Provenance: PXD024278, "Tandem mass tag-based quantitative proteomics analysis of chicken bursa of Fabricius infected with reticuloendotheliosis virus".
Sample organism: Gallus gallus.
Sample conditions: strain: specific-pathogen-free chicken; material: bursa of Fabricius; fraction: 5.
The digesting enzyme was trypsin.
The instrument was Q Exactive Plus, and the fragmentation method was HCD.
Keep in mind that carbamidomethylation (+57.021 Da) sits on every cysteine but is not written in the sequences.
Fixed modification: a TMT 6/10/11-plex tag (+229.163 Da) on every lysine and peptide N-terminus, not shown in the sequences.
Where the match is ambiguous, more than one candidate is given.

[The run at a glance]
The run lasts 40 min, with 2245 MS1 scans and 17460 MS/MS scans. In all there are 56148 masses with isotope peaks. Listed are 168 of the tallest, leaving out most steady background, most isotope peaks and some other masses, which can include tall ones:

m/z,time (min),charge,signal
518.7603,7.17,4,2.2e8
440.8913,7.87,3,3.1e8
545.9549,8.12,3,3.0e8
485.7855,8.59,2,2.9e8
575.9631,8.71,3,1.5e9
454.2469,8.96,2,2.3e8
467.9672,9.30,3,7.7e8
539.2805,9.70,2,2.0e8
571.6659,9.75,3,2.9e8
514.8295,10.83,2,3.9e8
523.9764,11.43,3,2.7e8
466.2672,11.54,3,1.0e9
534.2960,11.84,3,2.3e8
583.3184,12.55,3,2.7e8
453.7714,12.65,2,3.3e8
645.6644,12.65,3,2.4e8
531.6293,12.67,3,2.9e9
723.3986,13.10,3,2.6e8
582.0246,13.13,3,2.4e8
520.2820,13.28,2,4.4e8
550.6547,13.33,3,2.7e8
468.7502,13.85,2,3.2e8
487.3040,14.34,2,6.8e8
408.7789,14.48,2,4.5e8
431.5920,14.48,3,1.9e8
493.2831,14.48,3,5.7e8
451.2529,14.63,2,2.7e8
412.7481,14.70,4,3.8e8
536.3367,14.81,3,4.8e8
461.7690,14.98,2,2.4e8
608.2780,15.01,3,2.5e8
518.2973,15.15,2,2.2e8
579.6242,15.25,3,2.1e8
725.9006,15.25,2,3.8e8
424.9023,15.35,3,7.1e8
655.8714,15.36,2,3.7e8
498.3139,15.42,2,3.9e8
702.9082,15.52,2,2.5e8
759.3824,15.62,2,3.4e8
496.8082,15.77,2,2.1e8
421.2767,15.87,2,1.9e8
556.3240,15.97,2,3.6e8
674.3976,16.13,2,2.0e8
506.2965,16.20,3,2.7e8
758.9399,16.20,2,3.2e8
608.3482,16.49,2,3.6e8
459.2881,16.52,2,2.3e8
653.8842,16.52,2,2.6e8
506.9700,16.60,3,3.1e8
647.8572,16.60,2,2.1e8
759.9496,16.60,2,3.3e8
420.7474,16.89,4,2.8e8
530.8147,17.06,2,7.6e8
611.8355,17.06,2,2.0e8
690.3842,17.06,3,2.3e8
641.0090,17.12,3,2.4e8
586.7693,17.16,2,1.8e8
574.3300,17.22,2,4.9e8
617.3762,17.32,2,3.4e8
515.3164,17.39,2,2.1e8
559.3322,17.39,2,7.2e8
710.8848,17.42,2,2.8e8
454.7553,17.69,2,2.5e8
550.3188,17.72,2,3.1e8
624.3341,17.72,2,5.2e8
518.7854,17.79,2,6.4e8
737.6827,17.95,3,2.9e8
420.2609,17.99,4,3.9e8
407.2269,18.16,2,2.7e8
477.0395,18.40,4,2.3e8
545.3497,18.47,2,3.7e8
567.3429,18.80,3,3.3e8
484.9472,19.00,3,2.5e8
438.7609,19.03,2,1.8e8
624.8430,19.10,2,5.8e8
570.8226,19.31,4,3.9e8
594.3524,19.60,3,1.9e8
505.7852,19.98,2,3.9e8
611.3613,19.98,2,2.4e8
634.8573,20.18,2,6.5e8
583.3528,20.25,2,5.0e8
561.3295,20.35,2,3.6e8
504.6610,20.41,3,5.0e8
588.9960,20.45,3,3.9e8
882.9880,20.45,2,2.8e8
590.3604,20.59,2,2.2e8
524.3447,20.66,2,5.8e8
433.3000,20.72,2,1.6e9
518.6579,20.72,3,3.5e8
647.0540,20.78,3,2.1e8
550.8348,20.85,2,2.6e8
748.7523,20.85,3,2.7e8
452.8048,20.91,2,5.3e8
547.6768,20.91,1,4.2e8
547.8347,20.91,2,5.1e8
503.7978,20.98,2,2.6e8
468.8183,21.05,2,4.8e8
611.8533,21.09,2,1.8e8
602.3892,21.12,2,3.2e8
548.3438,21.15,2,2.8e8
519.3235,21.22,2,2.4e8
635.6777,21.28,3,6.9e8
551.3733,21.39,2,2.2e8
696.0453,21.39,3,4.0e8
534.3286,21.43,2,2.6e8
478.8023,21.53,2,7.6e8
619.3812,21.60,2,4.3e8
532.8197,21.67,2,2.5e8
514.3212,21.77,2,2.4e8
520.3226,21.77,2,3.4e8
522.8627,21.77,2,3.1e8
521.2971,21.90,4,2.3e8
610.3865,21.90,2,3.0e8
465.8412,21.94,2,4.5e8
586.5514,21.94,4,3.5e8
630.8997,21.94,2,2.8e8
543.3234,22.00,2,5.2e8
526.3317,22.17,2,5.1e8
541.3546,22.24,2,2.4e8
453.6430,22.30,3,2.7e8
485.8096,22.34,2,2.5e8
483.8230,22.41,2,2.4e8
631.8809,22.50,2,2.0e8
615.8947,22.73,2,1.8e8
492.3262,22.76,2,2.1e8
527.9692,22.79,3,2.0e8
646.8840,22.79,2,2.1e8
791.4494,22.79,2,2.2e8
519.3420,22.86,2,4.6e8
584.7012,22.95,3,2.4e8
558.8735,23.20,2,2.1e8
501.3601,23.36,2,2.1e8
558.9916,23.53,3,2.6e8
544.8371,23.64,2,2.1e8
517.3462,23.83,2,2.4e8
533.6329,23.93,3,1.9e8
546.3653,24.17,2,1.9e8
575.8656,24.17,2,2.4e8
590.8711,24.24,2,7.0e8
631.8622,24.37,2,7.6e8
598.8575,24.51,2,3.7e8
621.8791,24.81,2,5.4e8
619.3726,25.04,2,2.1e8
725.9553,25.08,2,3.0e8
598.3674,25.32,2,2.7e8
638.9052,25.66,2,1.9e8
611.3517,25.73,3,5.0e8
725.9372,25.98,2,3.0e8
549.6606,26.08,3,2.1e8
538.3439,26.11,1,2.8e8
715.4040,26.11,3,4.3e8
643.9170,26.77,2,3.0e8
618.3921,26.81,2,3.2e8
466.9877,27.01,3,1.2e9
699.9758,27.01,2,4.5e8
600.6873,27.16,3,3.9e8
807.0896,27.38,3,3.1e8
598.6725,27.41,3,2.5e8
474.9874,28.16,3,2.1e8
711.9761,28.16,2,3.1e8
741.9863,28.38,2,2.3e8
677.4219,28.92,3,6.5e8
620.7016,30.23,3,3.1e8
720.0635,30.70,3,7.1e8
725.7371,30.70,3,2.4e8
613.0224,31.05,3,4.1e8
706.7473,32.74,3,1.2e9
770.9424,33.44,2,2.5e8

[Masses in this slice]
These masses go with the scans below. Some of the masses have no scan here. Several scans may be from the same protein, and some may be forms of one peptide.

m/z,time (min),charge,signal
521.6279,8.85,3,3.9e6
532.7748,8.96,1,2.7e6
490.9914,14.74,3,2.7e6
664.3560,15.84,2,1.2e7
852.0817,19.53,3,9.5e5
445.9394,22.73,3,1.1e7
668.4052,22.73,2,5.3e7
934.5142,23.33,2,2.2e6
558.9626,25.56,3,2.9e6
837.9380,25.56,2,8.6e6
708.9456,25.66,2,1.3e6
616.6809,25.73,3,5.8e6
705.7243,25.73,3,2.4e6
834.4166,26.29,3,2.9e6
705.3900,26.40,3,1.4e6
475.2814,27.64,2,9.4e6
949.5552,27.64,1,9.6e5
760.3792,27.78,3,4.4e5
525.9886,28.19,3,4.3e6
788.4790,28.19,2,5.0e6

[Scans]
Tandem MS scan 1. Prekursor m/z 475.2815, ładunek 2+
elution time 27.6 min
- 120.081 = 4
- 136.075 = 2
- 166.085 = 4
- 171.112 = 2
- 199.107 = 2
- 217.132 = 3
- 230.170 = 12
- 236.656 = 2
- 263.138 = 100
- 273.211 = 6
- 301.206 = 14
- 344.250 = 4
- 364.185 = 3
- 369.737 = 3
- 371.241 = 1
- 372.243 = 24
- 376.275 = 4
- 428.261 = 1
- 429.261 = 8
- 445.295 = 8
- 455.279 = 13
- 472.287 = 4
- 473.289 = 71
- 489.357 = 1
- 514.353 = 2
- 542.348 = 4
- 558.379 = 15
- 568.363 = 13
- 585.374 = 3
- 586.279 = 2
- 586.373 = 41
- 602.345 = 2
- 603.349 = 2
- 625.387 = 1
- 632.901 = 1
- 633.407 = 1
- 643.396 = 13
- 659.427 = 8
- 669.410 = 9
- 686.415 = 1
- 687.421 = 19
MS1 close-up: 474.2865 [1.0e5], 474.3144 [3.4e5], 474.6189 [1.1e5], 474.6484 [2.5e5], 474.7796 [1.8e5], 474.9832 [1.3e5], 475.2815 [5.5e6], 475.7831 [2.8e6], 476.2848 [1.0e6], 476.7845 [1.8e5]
Fragment assignments: 120.081 [imm F], 166.085 [y1], 171.112 [internal TP-CO], 199.107 [internal TP], 230.170 [whole tag], 263.138 [y2], 273.211 [a1], 301.206 [b1], 344.250 [a2], 364.185 [y3], 372.243 [b2], 445.295 [a3], 455.279 [b3-H2O], 473.289 [b3], 558.379 [a4], 568.363 [b4-H2O], 586.373 [b4], 659.427 [a5], 669.410 [b5-H2O], 687.421 [b5]
Rank 1: AATITPF
Probability: 99%
Next best: -

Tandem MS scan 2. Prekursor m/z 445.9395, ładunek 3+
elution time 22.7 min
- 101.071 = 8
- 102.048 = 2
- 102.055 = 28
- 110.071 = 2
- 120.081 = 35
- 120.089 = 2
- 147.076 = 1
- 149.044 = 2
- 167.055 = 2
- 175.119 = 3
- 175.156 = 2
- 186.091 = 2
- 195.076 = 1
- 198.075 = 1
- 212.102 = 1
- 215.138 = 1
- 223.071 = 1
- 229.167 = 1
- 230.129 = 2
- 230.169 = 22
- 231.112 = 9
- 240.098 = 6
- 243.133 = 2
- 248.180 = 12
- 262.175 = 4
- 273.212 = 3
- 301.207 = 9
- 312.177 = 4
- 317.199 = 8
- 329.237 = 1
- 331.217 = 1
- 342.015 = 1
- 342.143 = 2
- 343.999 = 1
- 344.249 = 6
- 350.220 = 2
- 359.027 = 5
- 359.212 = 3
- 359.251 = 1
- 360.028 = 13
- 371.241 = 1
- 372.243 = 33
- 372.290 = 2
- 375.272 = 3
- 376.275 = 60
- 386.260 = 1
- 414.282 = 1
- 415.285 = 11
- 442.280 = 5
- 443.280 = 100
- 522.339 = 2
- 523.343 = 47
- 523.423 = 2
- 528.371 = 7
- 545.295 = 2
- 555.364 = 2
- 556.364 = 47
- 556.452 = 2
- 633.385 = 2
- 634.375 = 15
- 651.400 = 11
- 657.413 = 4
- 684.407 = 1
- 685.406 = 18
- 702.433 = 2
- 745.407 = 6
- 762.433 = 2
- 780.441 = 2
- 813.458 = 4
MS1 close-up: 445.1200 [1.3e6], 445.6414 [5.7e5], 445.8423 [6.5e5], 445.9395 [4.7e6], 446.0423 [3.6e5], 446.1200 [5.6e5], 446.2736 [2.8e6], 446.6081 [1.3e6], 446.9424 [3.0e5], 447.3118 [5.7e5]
Fragment assignments: 101.071 [imm Q], 102.055 [imm E], 120.081 [imm F], 215.138 [internal LE-CO], 230.169 [whole tag], 243.133 [internal LE], 262.175 [y2²⁺], 273.212 [a1], 301.207 [b1], 344.249 [a2], 359.251 [y1-NH3], 372.243 [b2], 376.275 [y1], 415.285 [a3], 443.280 [b3], 523.343 [y2], 528.371 [a4], 556.364 [b4], 634.375 [y3-NH3], 651.400 [y3], 657.413 [a5], 685.406 [b5], 762.433 [y4-H2O], 780.441 [y4], 813.458 [b6]
Rank 1: AAALEQFK
Probability: 99%
Next best: -

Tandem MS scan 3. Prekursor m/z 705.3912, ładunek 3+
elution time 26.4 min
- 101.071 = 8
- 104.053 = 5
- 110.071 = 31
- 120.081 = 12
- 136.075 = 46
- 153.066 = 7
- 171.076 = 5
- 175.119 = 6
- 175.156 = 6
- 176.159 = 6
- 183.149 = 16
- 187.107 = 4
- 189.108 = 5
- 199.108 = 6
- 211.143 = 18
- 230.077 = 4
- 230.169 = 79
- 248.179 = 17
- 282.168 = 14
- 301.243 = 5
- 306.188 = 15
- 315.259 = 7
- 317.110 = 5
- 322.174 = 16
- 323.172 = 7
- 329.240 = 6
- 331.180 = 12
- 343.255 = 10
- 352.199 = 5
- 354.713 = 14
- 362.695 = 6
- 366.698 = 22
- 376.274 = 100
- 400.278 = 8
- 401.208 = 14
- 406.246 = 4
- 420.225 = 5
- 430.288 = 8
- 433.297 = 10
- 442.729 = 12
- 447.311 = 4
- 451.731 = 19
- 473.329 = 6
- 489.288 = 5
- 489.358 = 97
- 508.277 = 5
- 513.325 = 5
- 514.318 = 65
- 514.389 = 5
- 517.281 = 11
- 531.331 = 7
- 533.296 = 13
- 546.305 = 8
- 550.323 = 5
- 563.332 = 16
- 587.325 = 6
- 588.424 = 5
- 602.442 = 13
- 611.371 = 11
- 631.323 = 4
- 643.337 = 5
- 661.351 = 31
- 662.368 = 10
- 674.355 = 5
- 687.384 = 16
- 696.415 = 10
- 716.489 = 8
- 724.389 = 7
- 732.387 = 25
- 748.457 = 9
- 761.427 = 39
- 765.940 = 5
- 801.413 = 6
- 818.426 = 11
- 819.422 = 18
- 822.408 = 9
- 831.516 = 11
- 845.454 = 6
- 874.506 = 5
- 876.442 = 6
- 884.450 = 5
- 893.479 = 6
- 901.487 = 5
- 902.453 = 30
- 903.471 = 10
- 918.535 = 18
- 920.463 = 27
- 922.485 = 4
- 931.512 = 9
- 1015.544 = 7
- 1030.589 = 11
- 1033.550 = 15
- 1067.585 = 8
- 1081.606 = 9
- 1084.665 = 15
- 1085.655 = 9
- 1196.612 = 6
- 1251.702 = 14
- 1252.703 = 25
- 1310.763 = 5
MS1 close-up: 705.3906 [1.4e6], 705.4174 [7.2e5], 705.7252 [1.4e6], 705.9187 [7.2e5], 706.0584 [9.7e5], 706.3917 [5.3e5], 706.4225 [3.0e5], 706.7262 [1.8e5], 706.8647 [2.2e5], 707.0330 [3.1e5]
Fragment assignments: 101.071 [imm Q], 104.053 [imm M], 136.075 [imm Y], 230.169 [whole tag], 317.110 [internal SN[Deamidated]N], 376.274 [y1], 489.358 [y2], 533.296 [b3], 602.442 [y3], 643.337 [b4-H2O], 661.351 [b4], 716.489 [y4], 732.387 [b5], 801.413 [b6-H2O], 819.422 [b6], 831.516 [y5], 902.453 [b7-H2O], 918.535 [y6], 920.463 [b7], 1015.544 [b8-H2O], 1033.550 [b8], 1081.606 [y7], 1196.612 [b9]
Rank 1: MATQASTLYSN[Deamidated]NIIK
Probability: 80%
Next best: MATQASTLYSNN[Deamidated]IIK - 20%
Positional isomers that this scan does not fully resolve.

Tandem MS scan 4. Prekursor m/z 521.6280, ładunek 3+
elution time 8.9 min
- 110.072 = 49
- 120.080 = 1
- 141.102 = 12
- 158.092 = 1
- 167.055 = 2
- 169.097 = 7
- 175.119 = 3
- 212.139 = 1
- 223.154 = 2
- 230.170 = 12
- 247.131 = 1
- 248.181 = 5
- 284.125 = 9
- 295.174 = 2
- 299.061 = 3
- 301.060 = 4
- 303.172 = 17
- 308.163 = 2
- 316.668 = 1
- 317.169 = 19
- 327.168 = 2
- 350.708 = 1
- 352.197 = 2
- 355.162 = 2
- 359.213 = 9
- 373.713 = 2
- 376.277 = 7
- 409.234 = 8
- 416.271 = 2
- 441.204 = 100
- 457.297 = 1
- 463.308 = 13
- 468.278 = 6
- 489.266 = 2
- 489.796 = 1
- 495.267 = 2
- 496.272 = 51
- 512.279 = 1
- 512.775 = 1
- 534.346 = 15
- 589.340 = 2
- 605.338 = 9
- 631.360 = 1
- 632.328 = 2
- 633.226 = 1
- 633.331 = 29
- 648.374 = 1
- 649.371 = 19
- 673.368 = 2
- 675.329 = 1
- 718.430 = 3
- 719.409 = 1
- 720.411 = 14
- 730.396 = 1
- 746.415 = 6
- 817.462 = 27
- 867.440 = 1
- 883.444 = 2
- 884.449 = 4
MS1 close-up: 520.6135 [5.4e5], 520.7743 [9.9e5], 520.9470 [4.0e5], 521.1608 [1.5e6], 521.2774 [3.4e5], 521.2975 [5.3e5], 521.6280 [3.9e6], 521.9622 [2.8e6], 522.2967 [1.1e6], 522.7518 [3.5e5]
Fragment assignments: 110.072 [imm H], 141.102 [internal PA-CO], 169.097 [internal PA], 223.154 [y2-H2O²⁺], 230.170 [whole tag], 284.125 [internal PAD], 308.163 [b3-H2O²⁺], 317.169 [b3²⁺], 352.197 [y5-NH3²⁺], 355.162 [internal PADA], 359.213 [b1], 373.713 [b4²⁺], 376.277 [y1], 409.234 [y6²⁺], 463.308 [y2], 468.278 [a2], 496.272 [b2], 534.346 [y3], 605.338 [a3], 631.360 [y4-H2O], 633.331 [b3], 649.371 [y4], 720.411 [y5], 746.415 [b4], 817.462 [y6]
Rank 1: EHHIPADASK
Probability: 99%
Next best: -

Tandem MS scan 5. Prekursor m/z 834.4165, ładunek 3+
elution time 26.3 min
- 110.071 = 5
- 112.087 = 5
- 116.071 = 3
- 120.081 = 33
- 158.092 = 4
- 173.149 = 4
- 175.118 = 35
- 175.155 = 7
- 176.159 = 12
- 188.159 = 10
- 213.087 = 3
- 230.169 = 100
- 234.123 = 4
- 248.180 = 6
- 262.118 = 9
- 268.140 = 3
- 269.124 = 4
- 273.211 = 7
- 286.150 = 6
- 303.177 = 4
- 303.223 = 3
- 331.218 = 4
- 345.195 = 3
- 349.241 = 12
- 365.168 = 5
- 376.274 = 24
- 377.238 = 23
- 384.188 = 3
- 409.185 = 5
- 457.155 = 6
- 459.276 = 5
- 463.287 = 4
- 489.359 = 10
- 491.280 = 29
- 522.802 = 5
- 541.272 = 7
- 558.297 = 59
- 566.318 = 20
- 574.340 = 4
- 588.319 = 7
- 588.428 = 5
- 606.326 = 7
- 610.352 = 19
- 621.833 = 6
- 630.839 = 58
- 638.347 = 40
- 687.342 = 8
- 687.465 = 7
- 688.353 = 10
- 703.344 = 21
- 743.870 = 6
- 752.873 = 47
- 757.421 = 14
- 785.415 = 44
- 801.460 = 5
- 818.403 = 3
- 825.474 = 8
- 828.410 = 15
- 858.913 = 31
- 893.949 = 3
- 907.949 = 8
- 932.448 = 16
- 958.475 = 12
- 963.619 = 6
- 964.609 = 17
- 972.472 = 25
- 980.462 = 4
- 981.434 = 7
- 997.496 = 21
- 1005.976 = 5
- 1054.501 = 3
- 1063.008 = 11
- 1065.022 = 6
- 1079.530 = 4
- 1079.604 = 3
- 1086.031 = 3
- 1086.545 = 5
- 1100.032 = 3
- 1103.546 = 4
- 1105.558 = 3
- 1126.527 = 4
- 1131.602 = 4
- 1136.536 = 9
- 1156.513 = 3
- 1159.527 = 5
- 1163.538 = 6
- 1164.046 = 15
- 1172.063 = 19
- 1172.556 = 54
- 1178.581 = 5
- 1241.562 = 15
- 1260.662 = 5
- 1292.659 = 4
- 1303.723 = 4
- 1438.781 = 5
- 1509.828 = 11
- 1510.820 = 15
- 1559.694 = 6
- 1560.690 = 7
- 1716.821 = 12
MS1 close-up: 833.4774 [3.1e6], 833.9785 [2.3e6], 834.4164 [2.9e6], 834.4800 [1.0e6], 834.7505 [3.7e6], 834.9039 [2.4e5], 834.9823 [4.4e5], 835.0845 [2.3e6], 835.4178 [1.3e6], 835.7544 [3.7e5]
Fragment assignments: 112.087 [imm R-NH3], 120.081 [imm F], 158.092 [y1-NH3], 175.118 [y1], 213.087 [internal PD], 230.169 [whole tag], 234.123 [internal NF-CO], 262.118 [internal NF], 286.150 [y2-NH3], 303.177 [y2], 349.241 [a1], 377.238 [b1], 384.188 [internal PSAQ], 409.185 [internal NFF], 457.155 [internal PDED], 463.287 [a2], 491.280 [b2], 522.802 [y7²⁺], 541.272 [y5-NH3], 558.297 [y5], 566.318 [y8²⁺], 574.340 [internal ESK], 610.352 [a3], 621.833 [y9-H2O²⁺], 630.839 [y9²⁺], 638.347 [b3], 687.342 [y6], 688.353 [y10²⁺], 743.870 [y11-H2O²⁺], 752.873 [y11²⁺], 757.421 [a4], 785.415 [b4], 828.410 [precursor-H2O³⁺], 858.913 [y13²⁺], 907.949 [b11²⁺], 932.448 [y14²⁺], 972.472 [b12²⁺], 980.462 [b6-NH3], 997.496 [b6], 1005.976 [y15²⁺], 1063.008 [y16²⁺], 1100.032 [b15²⁺], 1126.527 [b7], 1241.562 [b8], 1260.662 [y9], 1716.821 [y13]
Rank 1: FNFFPDEDESKEPSAQR
Probability: 99%
Next best: -

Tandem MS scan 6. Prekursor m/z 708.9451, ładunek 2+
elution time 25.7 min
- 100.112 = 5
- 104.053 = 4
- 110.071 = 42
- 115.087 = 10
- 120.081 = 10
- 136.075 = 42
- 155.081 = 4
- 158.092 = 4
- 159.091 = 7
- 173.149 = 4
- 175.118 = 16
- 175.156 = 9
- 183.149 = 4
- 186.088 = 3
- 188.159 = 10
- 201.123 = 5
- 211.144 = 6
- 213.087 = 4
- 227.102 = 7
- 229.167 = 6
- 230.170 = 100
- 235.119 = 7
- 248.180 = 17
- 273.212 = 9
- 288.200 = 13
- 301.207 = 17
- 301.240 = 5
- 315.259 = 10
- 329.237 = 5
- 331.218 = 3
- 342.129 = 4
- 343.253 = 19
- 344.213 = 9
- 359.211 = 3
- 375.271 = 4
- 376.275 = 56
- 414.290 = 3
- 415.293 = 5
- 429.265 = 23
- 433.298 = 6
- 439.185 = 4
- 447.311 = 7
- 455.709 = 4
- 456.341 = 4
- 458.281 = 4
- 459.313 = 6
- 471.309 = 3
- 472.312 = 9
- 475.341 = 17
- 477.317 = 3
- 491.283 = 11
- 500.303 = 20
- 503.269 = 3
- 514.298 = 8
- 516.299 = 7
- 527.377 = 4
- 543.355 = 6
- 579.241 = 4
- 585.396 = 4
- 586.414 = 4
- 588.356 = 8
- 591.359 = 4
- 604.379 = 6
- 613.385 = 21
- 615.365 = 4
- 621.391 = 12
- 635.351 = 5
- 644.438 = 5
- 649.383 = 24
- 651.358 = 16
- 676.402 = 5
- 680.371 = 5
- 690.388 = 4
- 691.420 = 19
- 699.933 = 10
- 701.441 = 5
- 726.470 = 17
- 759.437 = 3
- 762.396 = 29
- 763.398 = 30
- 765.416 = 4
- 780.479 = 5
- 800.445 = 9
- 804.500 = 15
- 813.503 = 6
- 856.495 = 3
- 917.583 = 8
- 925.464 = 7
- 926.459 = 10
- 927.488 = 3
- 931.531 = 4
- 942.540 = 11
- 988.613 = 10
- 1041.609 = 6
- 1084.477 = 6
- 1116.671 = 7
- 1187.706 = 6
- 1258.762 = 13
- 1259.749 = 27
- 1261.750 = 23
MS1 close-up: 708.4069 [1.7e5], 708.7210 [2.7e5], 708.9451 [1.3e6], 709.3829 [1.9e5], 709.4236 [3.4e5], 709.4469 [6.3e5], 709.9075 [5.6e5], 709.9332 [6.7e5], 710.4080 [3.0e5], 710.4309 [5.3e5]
Fragment assignments: 230.170 [whole tag], 273.212 [a1], 301.207 [b1], 376.275 [y1], 429.265 [b2], 472.312 [a3], 475.341 [y2], 500.303 [b3], 604.379 [y3], 613.385 [b4], 691.420 [y4], 699.933 [precursor-H2O²⁺], 726.470 [b5], 804.500 [y5], 813.503 [b6], 917.583 [y6], 942.540 [b7], 988.613 [y7], 1041.609 [b8], 1116.671 [y8]
Rank 1: AQALLSEVK
Probability: 99%
Next best: -

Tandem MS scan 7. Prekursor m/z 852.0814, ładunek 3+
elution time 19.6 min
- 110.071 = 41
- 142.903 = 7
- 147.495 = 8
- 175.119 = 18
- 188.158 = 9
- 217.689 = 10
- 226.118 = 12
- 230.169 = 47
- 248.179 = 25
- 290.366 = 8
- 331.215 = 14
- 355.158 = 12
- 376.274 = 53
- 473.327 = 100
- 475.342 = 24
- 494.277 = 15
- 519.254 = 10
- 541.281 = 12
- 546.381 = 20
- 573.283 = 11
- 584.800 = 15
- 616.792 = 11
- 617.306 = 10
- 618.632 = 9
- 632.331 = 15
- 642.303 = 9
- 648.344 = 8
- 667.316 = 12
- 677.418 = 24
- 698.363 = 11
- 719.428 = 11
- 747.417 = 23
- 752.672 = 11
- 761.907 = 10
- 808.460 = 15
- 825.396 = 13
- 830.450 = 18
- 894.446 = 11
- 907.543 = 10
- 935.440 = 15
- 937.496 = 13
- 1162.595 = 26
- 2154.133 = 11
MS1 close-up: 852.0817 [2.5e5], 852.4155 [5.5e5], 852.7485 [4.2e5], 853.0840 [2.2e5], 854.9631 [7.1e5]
Fragment assignments: nothing assigned
Rank 1: unidentified

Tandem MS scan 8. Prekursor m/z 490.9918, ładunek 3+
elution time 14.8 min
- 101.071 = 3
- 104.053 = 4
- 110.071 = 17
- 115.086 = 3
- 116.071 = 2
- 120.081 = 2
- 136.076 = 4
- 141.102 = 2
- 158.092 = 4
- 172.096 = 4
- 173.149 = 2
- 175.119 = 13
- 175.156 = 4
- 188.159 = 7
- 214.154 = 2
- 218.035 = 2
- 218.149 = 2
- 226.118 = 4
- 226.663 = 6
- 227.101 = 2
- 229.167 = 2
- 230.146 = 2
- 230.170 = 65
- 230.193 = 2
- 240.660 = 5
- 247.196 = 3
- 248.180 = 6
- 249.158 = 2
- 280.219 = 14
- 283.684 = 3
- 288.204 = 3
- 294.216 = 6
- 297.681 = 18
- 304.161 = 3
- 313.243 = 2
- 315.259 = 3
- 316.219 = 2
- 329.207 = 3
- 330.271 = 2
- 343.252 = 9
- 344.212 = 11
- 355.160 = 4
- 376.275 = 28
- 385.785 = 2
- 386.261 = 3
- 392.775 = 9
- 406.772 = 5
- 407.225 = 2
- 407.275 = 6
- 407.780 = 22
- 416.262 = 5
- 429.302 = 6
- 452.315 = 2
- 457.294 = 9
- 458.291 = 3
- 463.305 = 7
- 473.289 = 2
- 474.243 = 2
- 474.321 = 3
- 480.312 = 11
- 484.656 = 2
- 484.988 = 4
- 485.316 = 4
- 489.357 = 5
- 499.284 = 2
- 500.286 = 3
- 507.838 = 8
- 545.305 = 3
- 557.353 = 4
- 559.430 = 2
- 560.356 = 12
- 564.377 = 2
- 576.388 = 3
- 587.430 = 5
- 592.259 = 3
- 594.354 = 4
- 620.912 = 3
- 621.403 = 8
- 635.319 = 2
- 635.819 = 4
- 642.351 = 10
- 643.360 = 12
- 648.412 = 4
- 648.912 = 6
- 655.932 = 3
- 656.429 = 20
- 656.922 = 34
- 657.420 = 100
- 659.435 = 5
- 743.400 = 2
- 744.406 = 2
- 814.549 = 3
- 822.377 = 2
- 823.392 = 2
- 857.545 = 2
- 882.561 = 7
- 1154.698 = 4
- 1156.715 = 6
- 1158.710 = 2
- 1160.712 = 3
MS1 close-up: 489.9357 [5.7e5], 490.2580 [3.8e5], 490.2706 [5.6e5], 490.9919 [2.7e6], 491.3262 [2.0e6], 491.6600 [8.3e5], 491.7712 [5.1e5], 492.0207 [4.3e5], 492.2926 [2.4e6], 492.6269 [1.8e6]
Fragment assignments: 230.170 [whole tag], 316.219 [a1], 329.207 [y4²⁺], 344.212 [b1], 376.275 [y1], 407.780 [b3²⁺], 429.302 [a2], 457.294 [b2], 463.305 [y2], 484.988 [precursor-H2O³⁺], 485.316 [precursor-NH3³⁺], 507.838 [y5²⁺], 560.356 [y3], 564.377 [y6²⁺], 657.420 [y4], 814.549 [b3]
Rank 1: NIKPPSK
Probability: 99%
Next best: -

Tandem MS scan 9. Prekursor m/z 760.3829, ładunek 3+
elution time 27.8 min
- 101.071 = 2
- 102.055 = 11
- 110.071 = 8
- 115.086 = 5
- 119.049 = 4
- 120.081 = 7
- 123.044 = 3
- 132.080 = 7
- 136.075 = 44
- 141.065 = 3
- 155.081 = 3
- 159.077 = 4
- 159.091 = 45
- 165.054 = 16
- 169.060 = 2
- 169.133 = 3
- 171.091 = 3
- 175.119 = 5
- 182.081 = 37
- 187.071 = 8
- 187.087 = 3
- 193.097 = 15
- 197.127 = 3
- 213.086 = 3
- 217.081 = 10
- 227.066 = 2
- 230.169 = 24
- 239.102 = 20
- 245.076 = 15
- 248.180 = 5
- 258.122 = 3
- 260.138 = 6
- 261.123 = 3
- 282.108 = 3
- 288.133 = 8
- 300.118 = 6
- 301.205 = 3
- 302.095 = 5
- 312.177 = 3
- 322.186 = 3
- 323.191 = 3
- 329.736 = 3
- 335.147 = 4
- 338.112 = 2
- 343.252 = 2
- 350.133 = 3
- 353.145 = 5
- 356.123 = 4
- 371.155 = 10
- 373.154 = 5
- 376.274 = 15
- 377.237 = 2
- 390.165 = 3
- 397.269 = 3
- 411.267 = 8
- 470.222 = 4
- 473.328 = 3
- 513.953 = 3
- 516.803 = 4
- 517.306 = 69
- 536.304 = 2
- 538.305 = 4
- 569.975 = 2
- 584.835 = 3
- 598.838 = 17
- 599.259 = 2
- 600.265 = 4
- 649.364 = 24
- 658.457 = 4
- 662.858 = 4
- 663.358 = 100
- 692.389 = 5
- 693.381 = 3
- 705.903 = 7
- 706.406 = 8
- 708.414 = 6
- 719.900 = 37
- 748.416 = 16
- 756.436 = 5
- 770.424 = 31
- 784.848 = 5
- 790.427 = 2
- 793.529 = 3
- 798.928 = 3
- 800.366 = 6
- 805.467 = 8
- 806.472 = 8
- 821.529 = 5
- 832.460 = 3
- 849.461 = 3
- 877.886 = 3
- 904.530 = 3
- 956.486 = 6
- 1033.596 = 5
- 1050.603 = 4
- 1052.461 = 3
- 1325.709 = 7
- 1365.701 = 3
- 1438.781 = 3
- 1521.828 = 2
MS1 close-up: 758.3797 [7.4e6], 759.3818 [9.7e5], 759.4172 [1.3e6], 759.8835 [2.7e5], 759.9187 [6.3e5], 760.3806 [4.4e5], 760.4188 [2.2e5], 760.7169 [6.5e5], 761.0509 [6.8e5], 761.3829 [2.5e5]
Fragment assignments: 102.055 [imm E], 136.075 [imm Y], 159.077 [internal AD-CO], 159.091 [imm W], 182.081 [y1], 187.071 [internal AD], 213.086 [internal PD], 217.081 [internal DE-CO], 227.066 [internal DE-H2O], 230.169 [whole tag], 239.102 [y2], 245.076 [internal DE], 258.122 [internal WA], 260.138 [internal TW-CO], 261.123 [internal YP], 288.133 [internal TW], 301.205 [b1], 302.095 [internal DEG], 329.736 [b2²⁺], 350.133 [y3-H2O], 411.267 [b3²⁺], 517.306 [b5²⁺], 598.838 [b6²⁺], 658.457 [b2], 663.358 [b7²⁺], 719.900 [b8²⁺], 770.424 [b9²⁺], 793.529 [a3], 821.529 [b3], 956.486 [b12²⁺], 1033.596 [b5], 1325.709 [b7], 1438.781 [b8], 1521.828 [b9-H2O]
Rank 1: AKYPDYEITWADEGY
Probability: 99%
Next best: -

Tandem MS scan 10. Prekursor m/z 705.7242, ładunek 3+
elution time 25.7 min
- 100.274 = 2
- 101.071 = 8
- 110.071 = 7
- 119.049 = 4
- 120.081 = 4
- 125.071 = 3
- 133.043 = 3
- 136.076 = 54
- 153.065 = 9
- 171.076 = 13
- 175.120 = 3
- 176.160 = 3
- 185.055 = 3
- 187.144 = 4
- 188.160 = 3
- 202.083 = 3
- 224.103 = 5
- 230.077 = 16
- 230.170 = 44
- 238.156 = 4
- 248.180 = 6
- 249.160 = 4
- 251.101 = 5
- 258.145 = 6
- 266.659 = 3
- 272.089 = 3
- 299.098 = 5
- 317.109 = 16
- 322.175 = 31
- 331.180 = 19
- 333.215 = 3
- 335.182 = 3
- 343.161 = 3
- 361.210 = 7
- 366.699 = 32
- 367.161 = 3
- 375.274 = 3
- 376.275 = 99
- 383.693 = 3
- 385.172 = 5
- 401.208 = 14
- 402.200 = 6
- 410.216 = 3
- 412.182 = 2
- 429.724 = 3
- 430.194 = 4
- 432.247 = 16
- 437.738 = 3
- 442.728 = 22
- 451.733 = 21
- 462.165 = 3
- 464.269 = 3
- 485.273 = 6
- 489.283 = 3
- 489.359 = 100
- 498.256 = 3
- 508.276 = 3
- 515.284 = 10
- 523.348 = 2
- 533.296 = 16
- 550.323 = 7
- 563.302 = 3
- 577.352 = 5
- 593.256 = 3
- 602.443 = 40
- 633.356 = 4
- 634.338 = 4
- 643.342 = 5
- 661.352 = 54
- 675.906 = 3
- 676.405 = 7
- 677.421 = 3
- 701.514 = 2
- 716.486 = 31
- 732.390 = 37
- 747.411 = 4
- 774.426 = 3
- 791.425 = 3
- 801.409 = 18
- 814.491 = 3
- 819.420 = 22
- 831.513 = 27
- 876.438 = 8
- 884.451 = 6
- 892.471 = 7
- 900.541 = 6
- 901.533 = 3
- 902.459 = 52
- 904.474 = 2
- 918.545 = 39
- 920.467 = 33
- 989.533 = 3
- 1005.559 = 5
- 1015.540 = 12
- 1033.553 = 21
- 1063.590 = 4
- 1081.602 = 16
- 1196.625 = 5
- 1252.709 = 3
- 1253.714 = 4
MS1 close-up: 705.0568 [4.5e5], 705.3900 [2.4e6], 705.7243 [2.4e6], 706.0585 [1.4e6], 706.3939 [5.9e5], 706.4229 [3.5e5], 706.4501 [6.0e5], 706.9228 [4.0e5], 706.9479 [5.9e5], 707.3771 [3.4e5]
Fragment assignments: 101.071 [imm Q], 136.076 [imm Y], 202.083 [internal N[Deamidated]N-CO], 230.077 [internal N[Deamidated]N], 230.170 [whole tag], 251.101 [internal YS], 299.098 [internal SN[Deamidated]N-H2O], 317.109 [internal SN[Deamidated]N], 333.215 [a1], 343.161 [internal N[Deamidated]NI], 361.210 [b1], 376.275 [y1], 430.194 [internal SN[Deamidated]NI], 432.247 [b2], 489.359 [y2], 515.284 [b3-H2O], 533.296 [b3], 602.443 [y3], 633.356 [a4], 643.342 [b4-H2O], 661.352 [b4], 716.486 [y4], 732.390 [b5], 791.425 [a6], 801.409 [b6-H2O], 814.491 [y5-NH3], 819.420 [b6], 831.513 [y5], 892.471 [a7], 900.541 [y6-H2O], 902.459 [b7-H2O], 918.545 [y6], 920.467 [b7], 1005.559 [a8], 1015.540 [b8-H2O], 1033.553 [b8], 1063.590 [y7-H2O], 1081.602 [y7], 1196.625 [b9]
Rank 1: MATQASTLYSN[Deamidated]NIIK isolated at M+1
Probability: 85%
Next best: MATQASTLYSNN[Deamidated]IIK isolated at M+1 - 5%

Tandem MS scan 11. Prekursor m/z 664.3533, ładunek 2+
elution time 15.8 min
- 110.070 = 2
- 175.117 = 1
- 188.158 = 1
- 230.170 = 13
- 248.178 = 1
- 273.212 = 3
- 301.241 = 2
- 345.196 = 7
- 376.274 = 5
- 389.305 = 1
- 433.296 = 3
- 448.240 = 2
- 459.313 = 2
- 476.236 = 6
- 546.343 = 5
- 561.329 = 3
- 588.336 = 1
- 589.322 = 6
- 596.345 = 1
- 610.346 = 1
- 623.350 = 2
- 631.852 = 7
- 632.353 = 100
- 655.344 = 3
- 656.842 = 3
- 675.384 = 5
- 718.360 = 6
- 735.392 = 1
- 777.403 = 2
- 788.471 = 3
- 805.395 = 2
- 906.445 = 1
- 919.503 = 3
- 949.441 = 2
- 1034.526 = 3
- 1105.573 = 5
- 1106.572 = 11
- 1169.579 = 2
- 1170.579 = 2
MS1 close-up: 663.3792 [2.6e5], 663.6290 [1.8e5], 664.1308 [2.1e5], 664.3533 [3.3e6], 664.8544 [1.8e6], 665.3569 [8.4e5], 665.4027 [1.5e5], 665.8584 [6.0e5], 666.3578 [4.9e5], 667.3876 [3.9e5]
Fragment assignments: 230.170 [whole tag], 345.196 [b1], 376.274 [y1], 448.240 [a2], 459.313 [y2-CH4SO], 476.236 [b2], 546.343 [y3-CH4SO], 561.329 [a3], 589.322 [b3], 610.346 [y3], 632.353 [precursor-CH4SO²⁺], 655.344 [precursor-H2O²⁺], 675.384 [y4-CH4SO], 718.360 [b4], 777.403 [a5], 788.471 [y5-CH4SO], 805.395 [b5], 919.503 [y6-CH4SO]
Rank 1: DMIESM[Oxidation]K
Probability: 99%
Next best: -

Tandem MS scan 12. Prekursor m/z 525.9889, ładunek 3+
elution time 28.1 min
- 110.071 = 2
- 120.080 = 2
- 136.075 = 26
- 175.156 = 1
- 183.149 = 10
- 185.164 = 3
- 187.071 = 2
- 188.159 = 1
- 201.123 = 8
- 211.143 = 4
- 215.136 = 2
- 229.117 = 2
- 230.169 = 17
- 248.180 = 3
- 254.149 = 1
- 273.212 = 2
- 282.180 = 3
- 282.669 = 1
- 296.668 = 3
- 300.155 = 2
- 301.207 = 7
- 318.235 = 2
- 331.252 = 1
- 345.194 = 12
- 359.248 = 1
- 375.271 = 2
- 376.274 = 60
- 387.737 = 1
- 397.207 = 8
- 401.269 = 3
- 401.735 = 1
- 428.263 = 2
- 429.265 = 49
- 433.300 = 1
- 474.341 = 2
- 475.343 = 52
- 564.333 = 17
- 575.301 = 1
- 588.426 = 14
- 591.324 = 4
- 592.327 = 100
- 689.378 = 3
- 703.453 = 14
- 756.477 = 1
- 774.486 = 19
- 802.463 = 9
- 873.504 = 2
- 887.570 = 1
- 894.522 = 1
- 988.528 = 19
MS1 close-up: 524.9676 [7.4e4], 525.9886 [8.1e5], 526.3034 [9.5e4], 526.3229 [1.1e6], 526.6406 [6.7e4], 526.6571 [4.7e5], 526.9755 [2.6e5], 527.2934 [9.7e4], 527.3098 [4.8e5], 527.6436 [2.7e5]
Fragment assignments: 136.075 [imm Y], 183.149 [internal PI-CO], 187.071 [internal AD], 201.123 [internal DL-CO], 211.143 [internal PI], 229.117 [internal DL], 230.169 [whole tag], 273.212 [a1], 282.180 [internal PIA], 300.155 [internal IAD], 301.207 [b1], 359.248 [y1-NH3], 376.274 [y1], 397.207 [internal PIAD], 401.269 [a2], 429.265 [b2], 475.343 [y2], 564.333 [a3], 575.301 [b3-NH3], 588.426 [y3], 592.327 [b3], 689.378 [b4], 703.453 [y4], 756.477 [y5-H2O], 774.486 [y5], 802.463 [b5], 873.504 [b6], 887.570 [y6], 988.528 [b7]
Rank 1: AQYPIADLVK
Probability: 99%
Next best: -

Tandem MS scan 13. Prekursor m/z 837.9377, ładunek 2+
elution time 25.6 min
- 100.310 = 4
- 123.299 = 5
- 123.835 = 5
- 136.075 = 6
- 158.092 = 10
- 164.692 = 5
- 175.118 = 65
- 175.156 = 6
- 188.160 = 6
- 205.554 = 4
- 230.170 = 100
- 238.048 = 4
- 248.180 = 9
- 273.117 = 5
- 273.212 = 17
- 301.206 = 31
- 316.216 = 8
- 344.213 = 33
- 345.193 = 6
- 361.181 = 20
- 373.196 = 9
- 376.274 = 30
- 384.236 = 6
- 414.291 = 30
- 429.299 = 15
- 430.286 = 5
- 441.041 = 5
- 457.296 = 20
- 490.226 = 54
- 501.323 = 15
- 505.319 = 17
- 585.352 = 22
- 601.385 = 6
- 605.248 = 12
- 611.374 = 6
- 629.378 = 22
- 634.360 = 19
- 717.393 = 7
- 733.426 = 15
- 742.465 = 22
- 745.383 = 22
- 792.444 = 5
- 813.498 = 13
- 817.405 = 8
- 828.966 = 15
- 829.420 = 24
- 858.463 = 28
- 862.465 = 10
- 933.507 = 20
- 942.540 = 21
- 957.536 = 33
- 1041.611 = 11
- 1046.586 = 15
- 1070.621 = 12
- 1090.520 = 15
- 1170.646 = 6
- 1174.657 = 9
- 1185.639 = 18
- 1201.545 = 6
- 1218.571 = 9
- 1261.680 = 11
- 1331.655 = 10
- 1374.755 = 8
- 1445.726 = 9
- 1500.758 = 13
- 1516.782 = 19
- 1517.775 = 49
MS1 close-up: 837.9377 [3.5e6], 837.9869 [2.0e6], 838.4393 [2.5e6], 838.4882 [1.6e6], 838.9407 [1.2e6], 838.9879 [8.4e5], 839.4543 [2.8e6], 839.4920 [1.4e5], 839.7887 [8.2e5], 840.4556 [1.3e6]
Fragment assignments: 158.092 [y1-NH3], 175.118 [y1], 230.170 [whole tag], 273.117 [y2-NH3], 316.216 [a1], 344.213 [b1], 361.181 [y3], 429.299 [a2], 457.296 [b2], 490.226 [y4], 585.352 [b3], 605.248 [y5], 717.393 [a4], 745.383 [b4], 817.405 [y7], 829.420 [precursor-NH3²⁺], 858.463 [b5], 957.536 [b6], 1070.621 [b7], 1090.520 [y9], 1185.639 [b8], 1201.545 [y10-NH3], 1218.571 [y10], 1331.655 [y11], 1500.758 [b11]
Rank 1: NLQCLVIDEADR
Probability: 99%
Next best: -
Further peaks fit a co-eluting peptide: ALSQLAEVEEK, charge 2, m/z 837.99; its peaks: 376.274 [y1], 414.291 [b2], 501.323 [b3], 505.319 [y2], 629.378 [b4], 634.360 [y3], 733.426 [y4], 742.465 [b5], 813.498 [b6], 862.465 [y5], 933.507 [y6], 942.540 [b7], 1041.611 [b8], 1046.586 [y7], 1170.646 [b9], 1261.680 [y9], 1374.755 [y10]

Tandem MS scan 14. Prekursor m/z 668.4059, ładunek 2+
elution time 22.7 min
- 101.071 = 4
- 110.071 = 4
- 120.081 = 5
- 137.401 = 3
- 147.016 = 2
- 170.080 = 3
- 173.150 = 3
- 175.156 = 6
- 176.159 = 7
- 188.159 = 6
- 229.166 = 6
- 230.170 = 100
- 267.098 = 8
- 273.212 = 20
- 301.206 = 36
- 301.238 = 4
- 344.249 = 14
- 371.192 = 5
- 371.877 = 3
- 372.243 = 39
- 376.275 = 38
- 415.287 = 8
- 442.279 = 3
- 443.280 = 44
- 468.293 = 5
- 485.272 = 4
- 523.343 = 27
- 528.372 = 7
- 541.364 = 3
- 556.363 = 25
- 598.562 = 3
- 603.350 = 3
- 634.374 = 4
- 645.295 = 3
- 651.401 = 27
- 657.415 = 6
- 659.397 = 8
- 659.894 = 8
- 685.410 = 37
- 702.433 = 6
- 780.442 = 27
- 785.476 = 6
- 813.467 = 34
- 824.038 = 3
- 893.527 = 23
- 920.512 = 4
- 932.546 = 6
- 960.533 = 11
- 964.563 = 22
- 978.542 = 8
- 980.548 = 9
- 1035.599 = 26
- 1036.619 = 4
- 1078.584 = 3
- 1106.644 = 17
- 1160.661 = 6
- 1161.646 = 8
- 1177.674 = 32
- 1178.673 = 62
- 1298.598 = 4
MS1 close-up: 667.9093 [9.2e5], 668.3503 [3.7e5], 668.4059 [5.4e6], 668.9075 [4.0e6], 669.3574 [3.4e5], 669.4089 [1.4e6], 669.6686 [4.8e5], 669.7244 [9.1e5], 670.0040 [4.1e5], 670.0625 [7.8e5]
The same neutral mass as scan 2, in a different charge state and at about the same time. Recurring here: that scan's b3, b4, b5, b6, y1, y2, y3 and y4.
Fragment assignments: 101.071 [imm Q], 120.081 [imm F], 230.170 [whole tag], 273.212 [a1], 301.206 [b1], 344.249 [a2], 371.192 [internal LEQ], 372.243 [b2], 376.275 [y1], 415.287 [a3], 443.280 [b3], 523.343 [y2], 528.372 [a4], 556.363 [b4], 634.374 [y3-NH3], 651.401 [y3], 657.415 [a5], 659.397 [precursor-H2O²⁺], 659.894 [precursor-NH3²⁺], 685.410 [b5], 780.442 [y4], 813.467 [b6], 893.527 [y5], 960.533 [b7], 964.563 [y6], 1035.599 [y7]
Rank 1: AAALEQFK
Probability: 99%
Next best: -

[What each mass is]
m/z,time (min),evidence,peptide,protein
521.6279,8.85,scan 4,EHHIPADASK,METTL18
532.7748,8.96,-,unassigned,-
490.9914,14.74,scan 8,NIKPPSK,METTL18
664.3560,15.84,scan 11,DMIESM[Oxidation]K,NNT
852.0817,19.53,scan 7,unassigned,-
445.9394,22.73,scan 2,AAALEQFK,NNT
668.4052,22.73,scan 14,AAALEQFK,NNT
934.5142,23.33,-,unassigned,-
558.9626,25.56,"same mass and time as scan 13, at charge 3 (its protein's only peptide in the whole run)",NLQCLVIDEADR,DDX18 (rests on one peptide)
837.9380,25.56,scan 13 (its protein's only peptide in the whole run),NLQCLVIDEADR,DDX18 (rests on one peptide)
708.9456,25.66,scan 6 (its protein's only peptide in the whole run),AQALLSEVK,ENTPD5 (rests on one peptide)
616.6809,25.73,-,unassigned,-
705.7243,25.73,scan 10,MATQASTLYSN[Deamidated]NIIK isolated at M+1,NNT
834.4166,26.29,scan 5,FNFFPDEDESKEPSAQR,METTL18
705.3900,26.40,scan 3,MATQASTLYSN[Deamidated]NIIK (site uncertain),NNT
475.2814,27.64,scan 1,AATITPF,NNT
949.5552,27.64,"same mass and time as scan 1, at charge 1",AATITPF,NNT
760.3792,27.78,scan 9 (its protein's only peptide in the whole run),AKYPDYEITWADEGY,PHPT1 (rests on one peptide)
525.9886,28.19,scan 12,AQYPIADLVK,NNT
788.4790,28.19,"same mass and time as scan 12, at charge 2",AQYPIADLVK,NNT

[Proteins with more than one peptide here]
- Scans 1, 2, 3, 10, 11, 12 and 14: 5 peptides of NAD(P) transhydrogenase, mitochondrial (NNT, A0A8V0YP51). These scans cover residues 279-286, 351-357, 399-413, 482-488 and 959-968 of its 1105 residues.
- Scans 4, 5 and 8: 3 peptides of protein-histidine N-methyltransferase (METTL18, A0A8V0YH60). These scans cover residues 5-21, 49-58 and 196-202 of its 326 residues.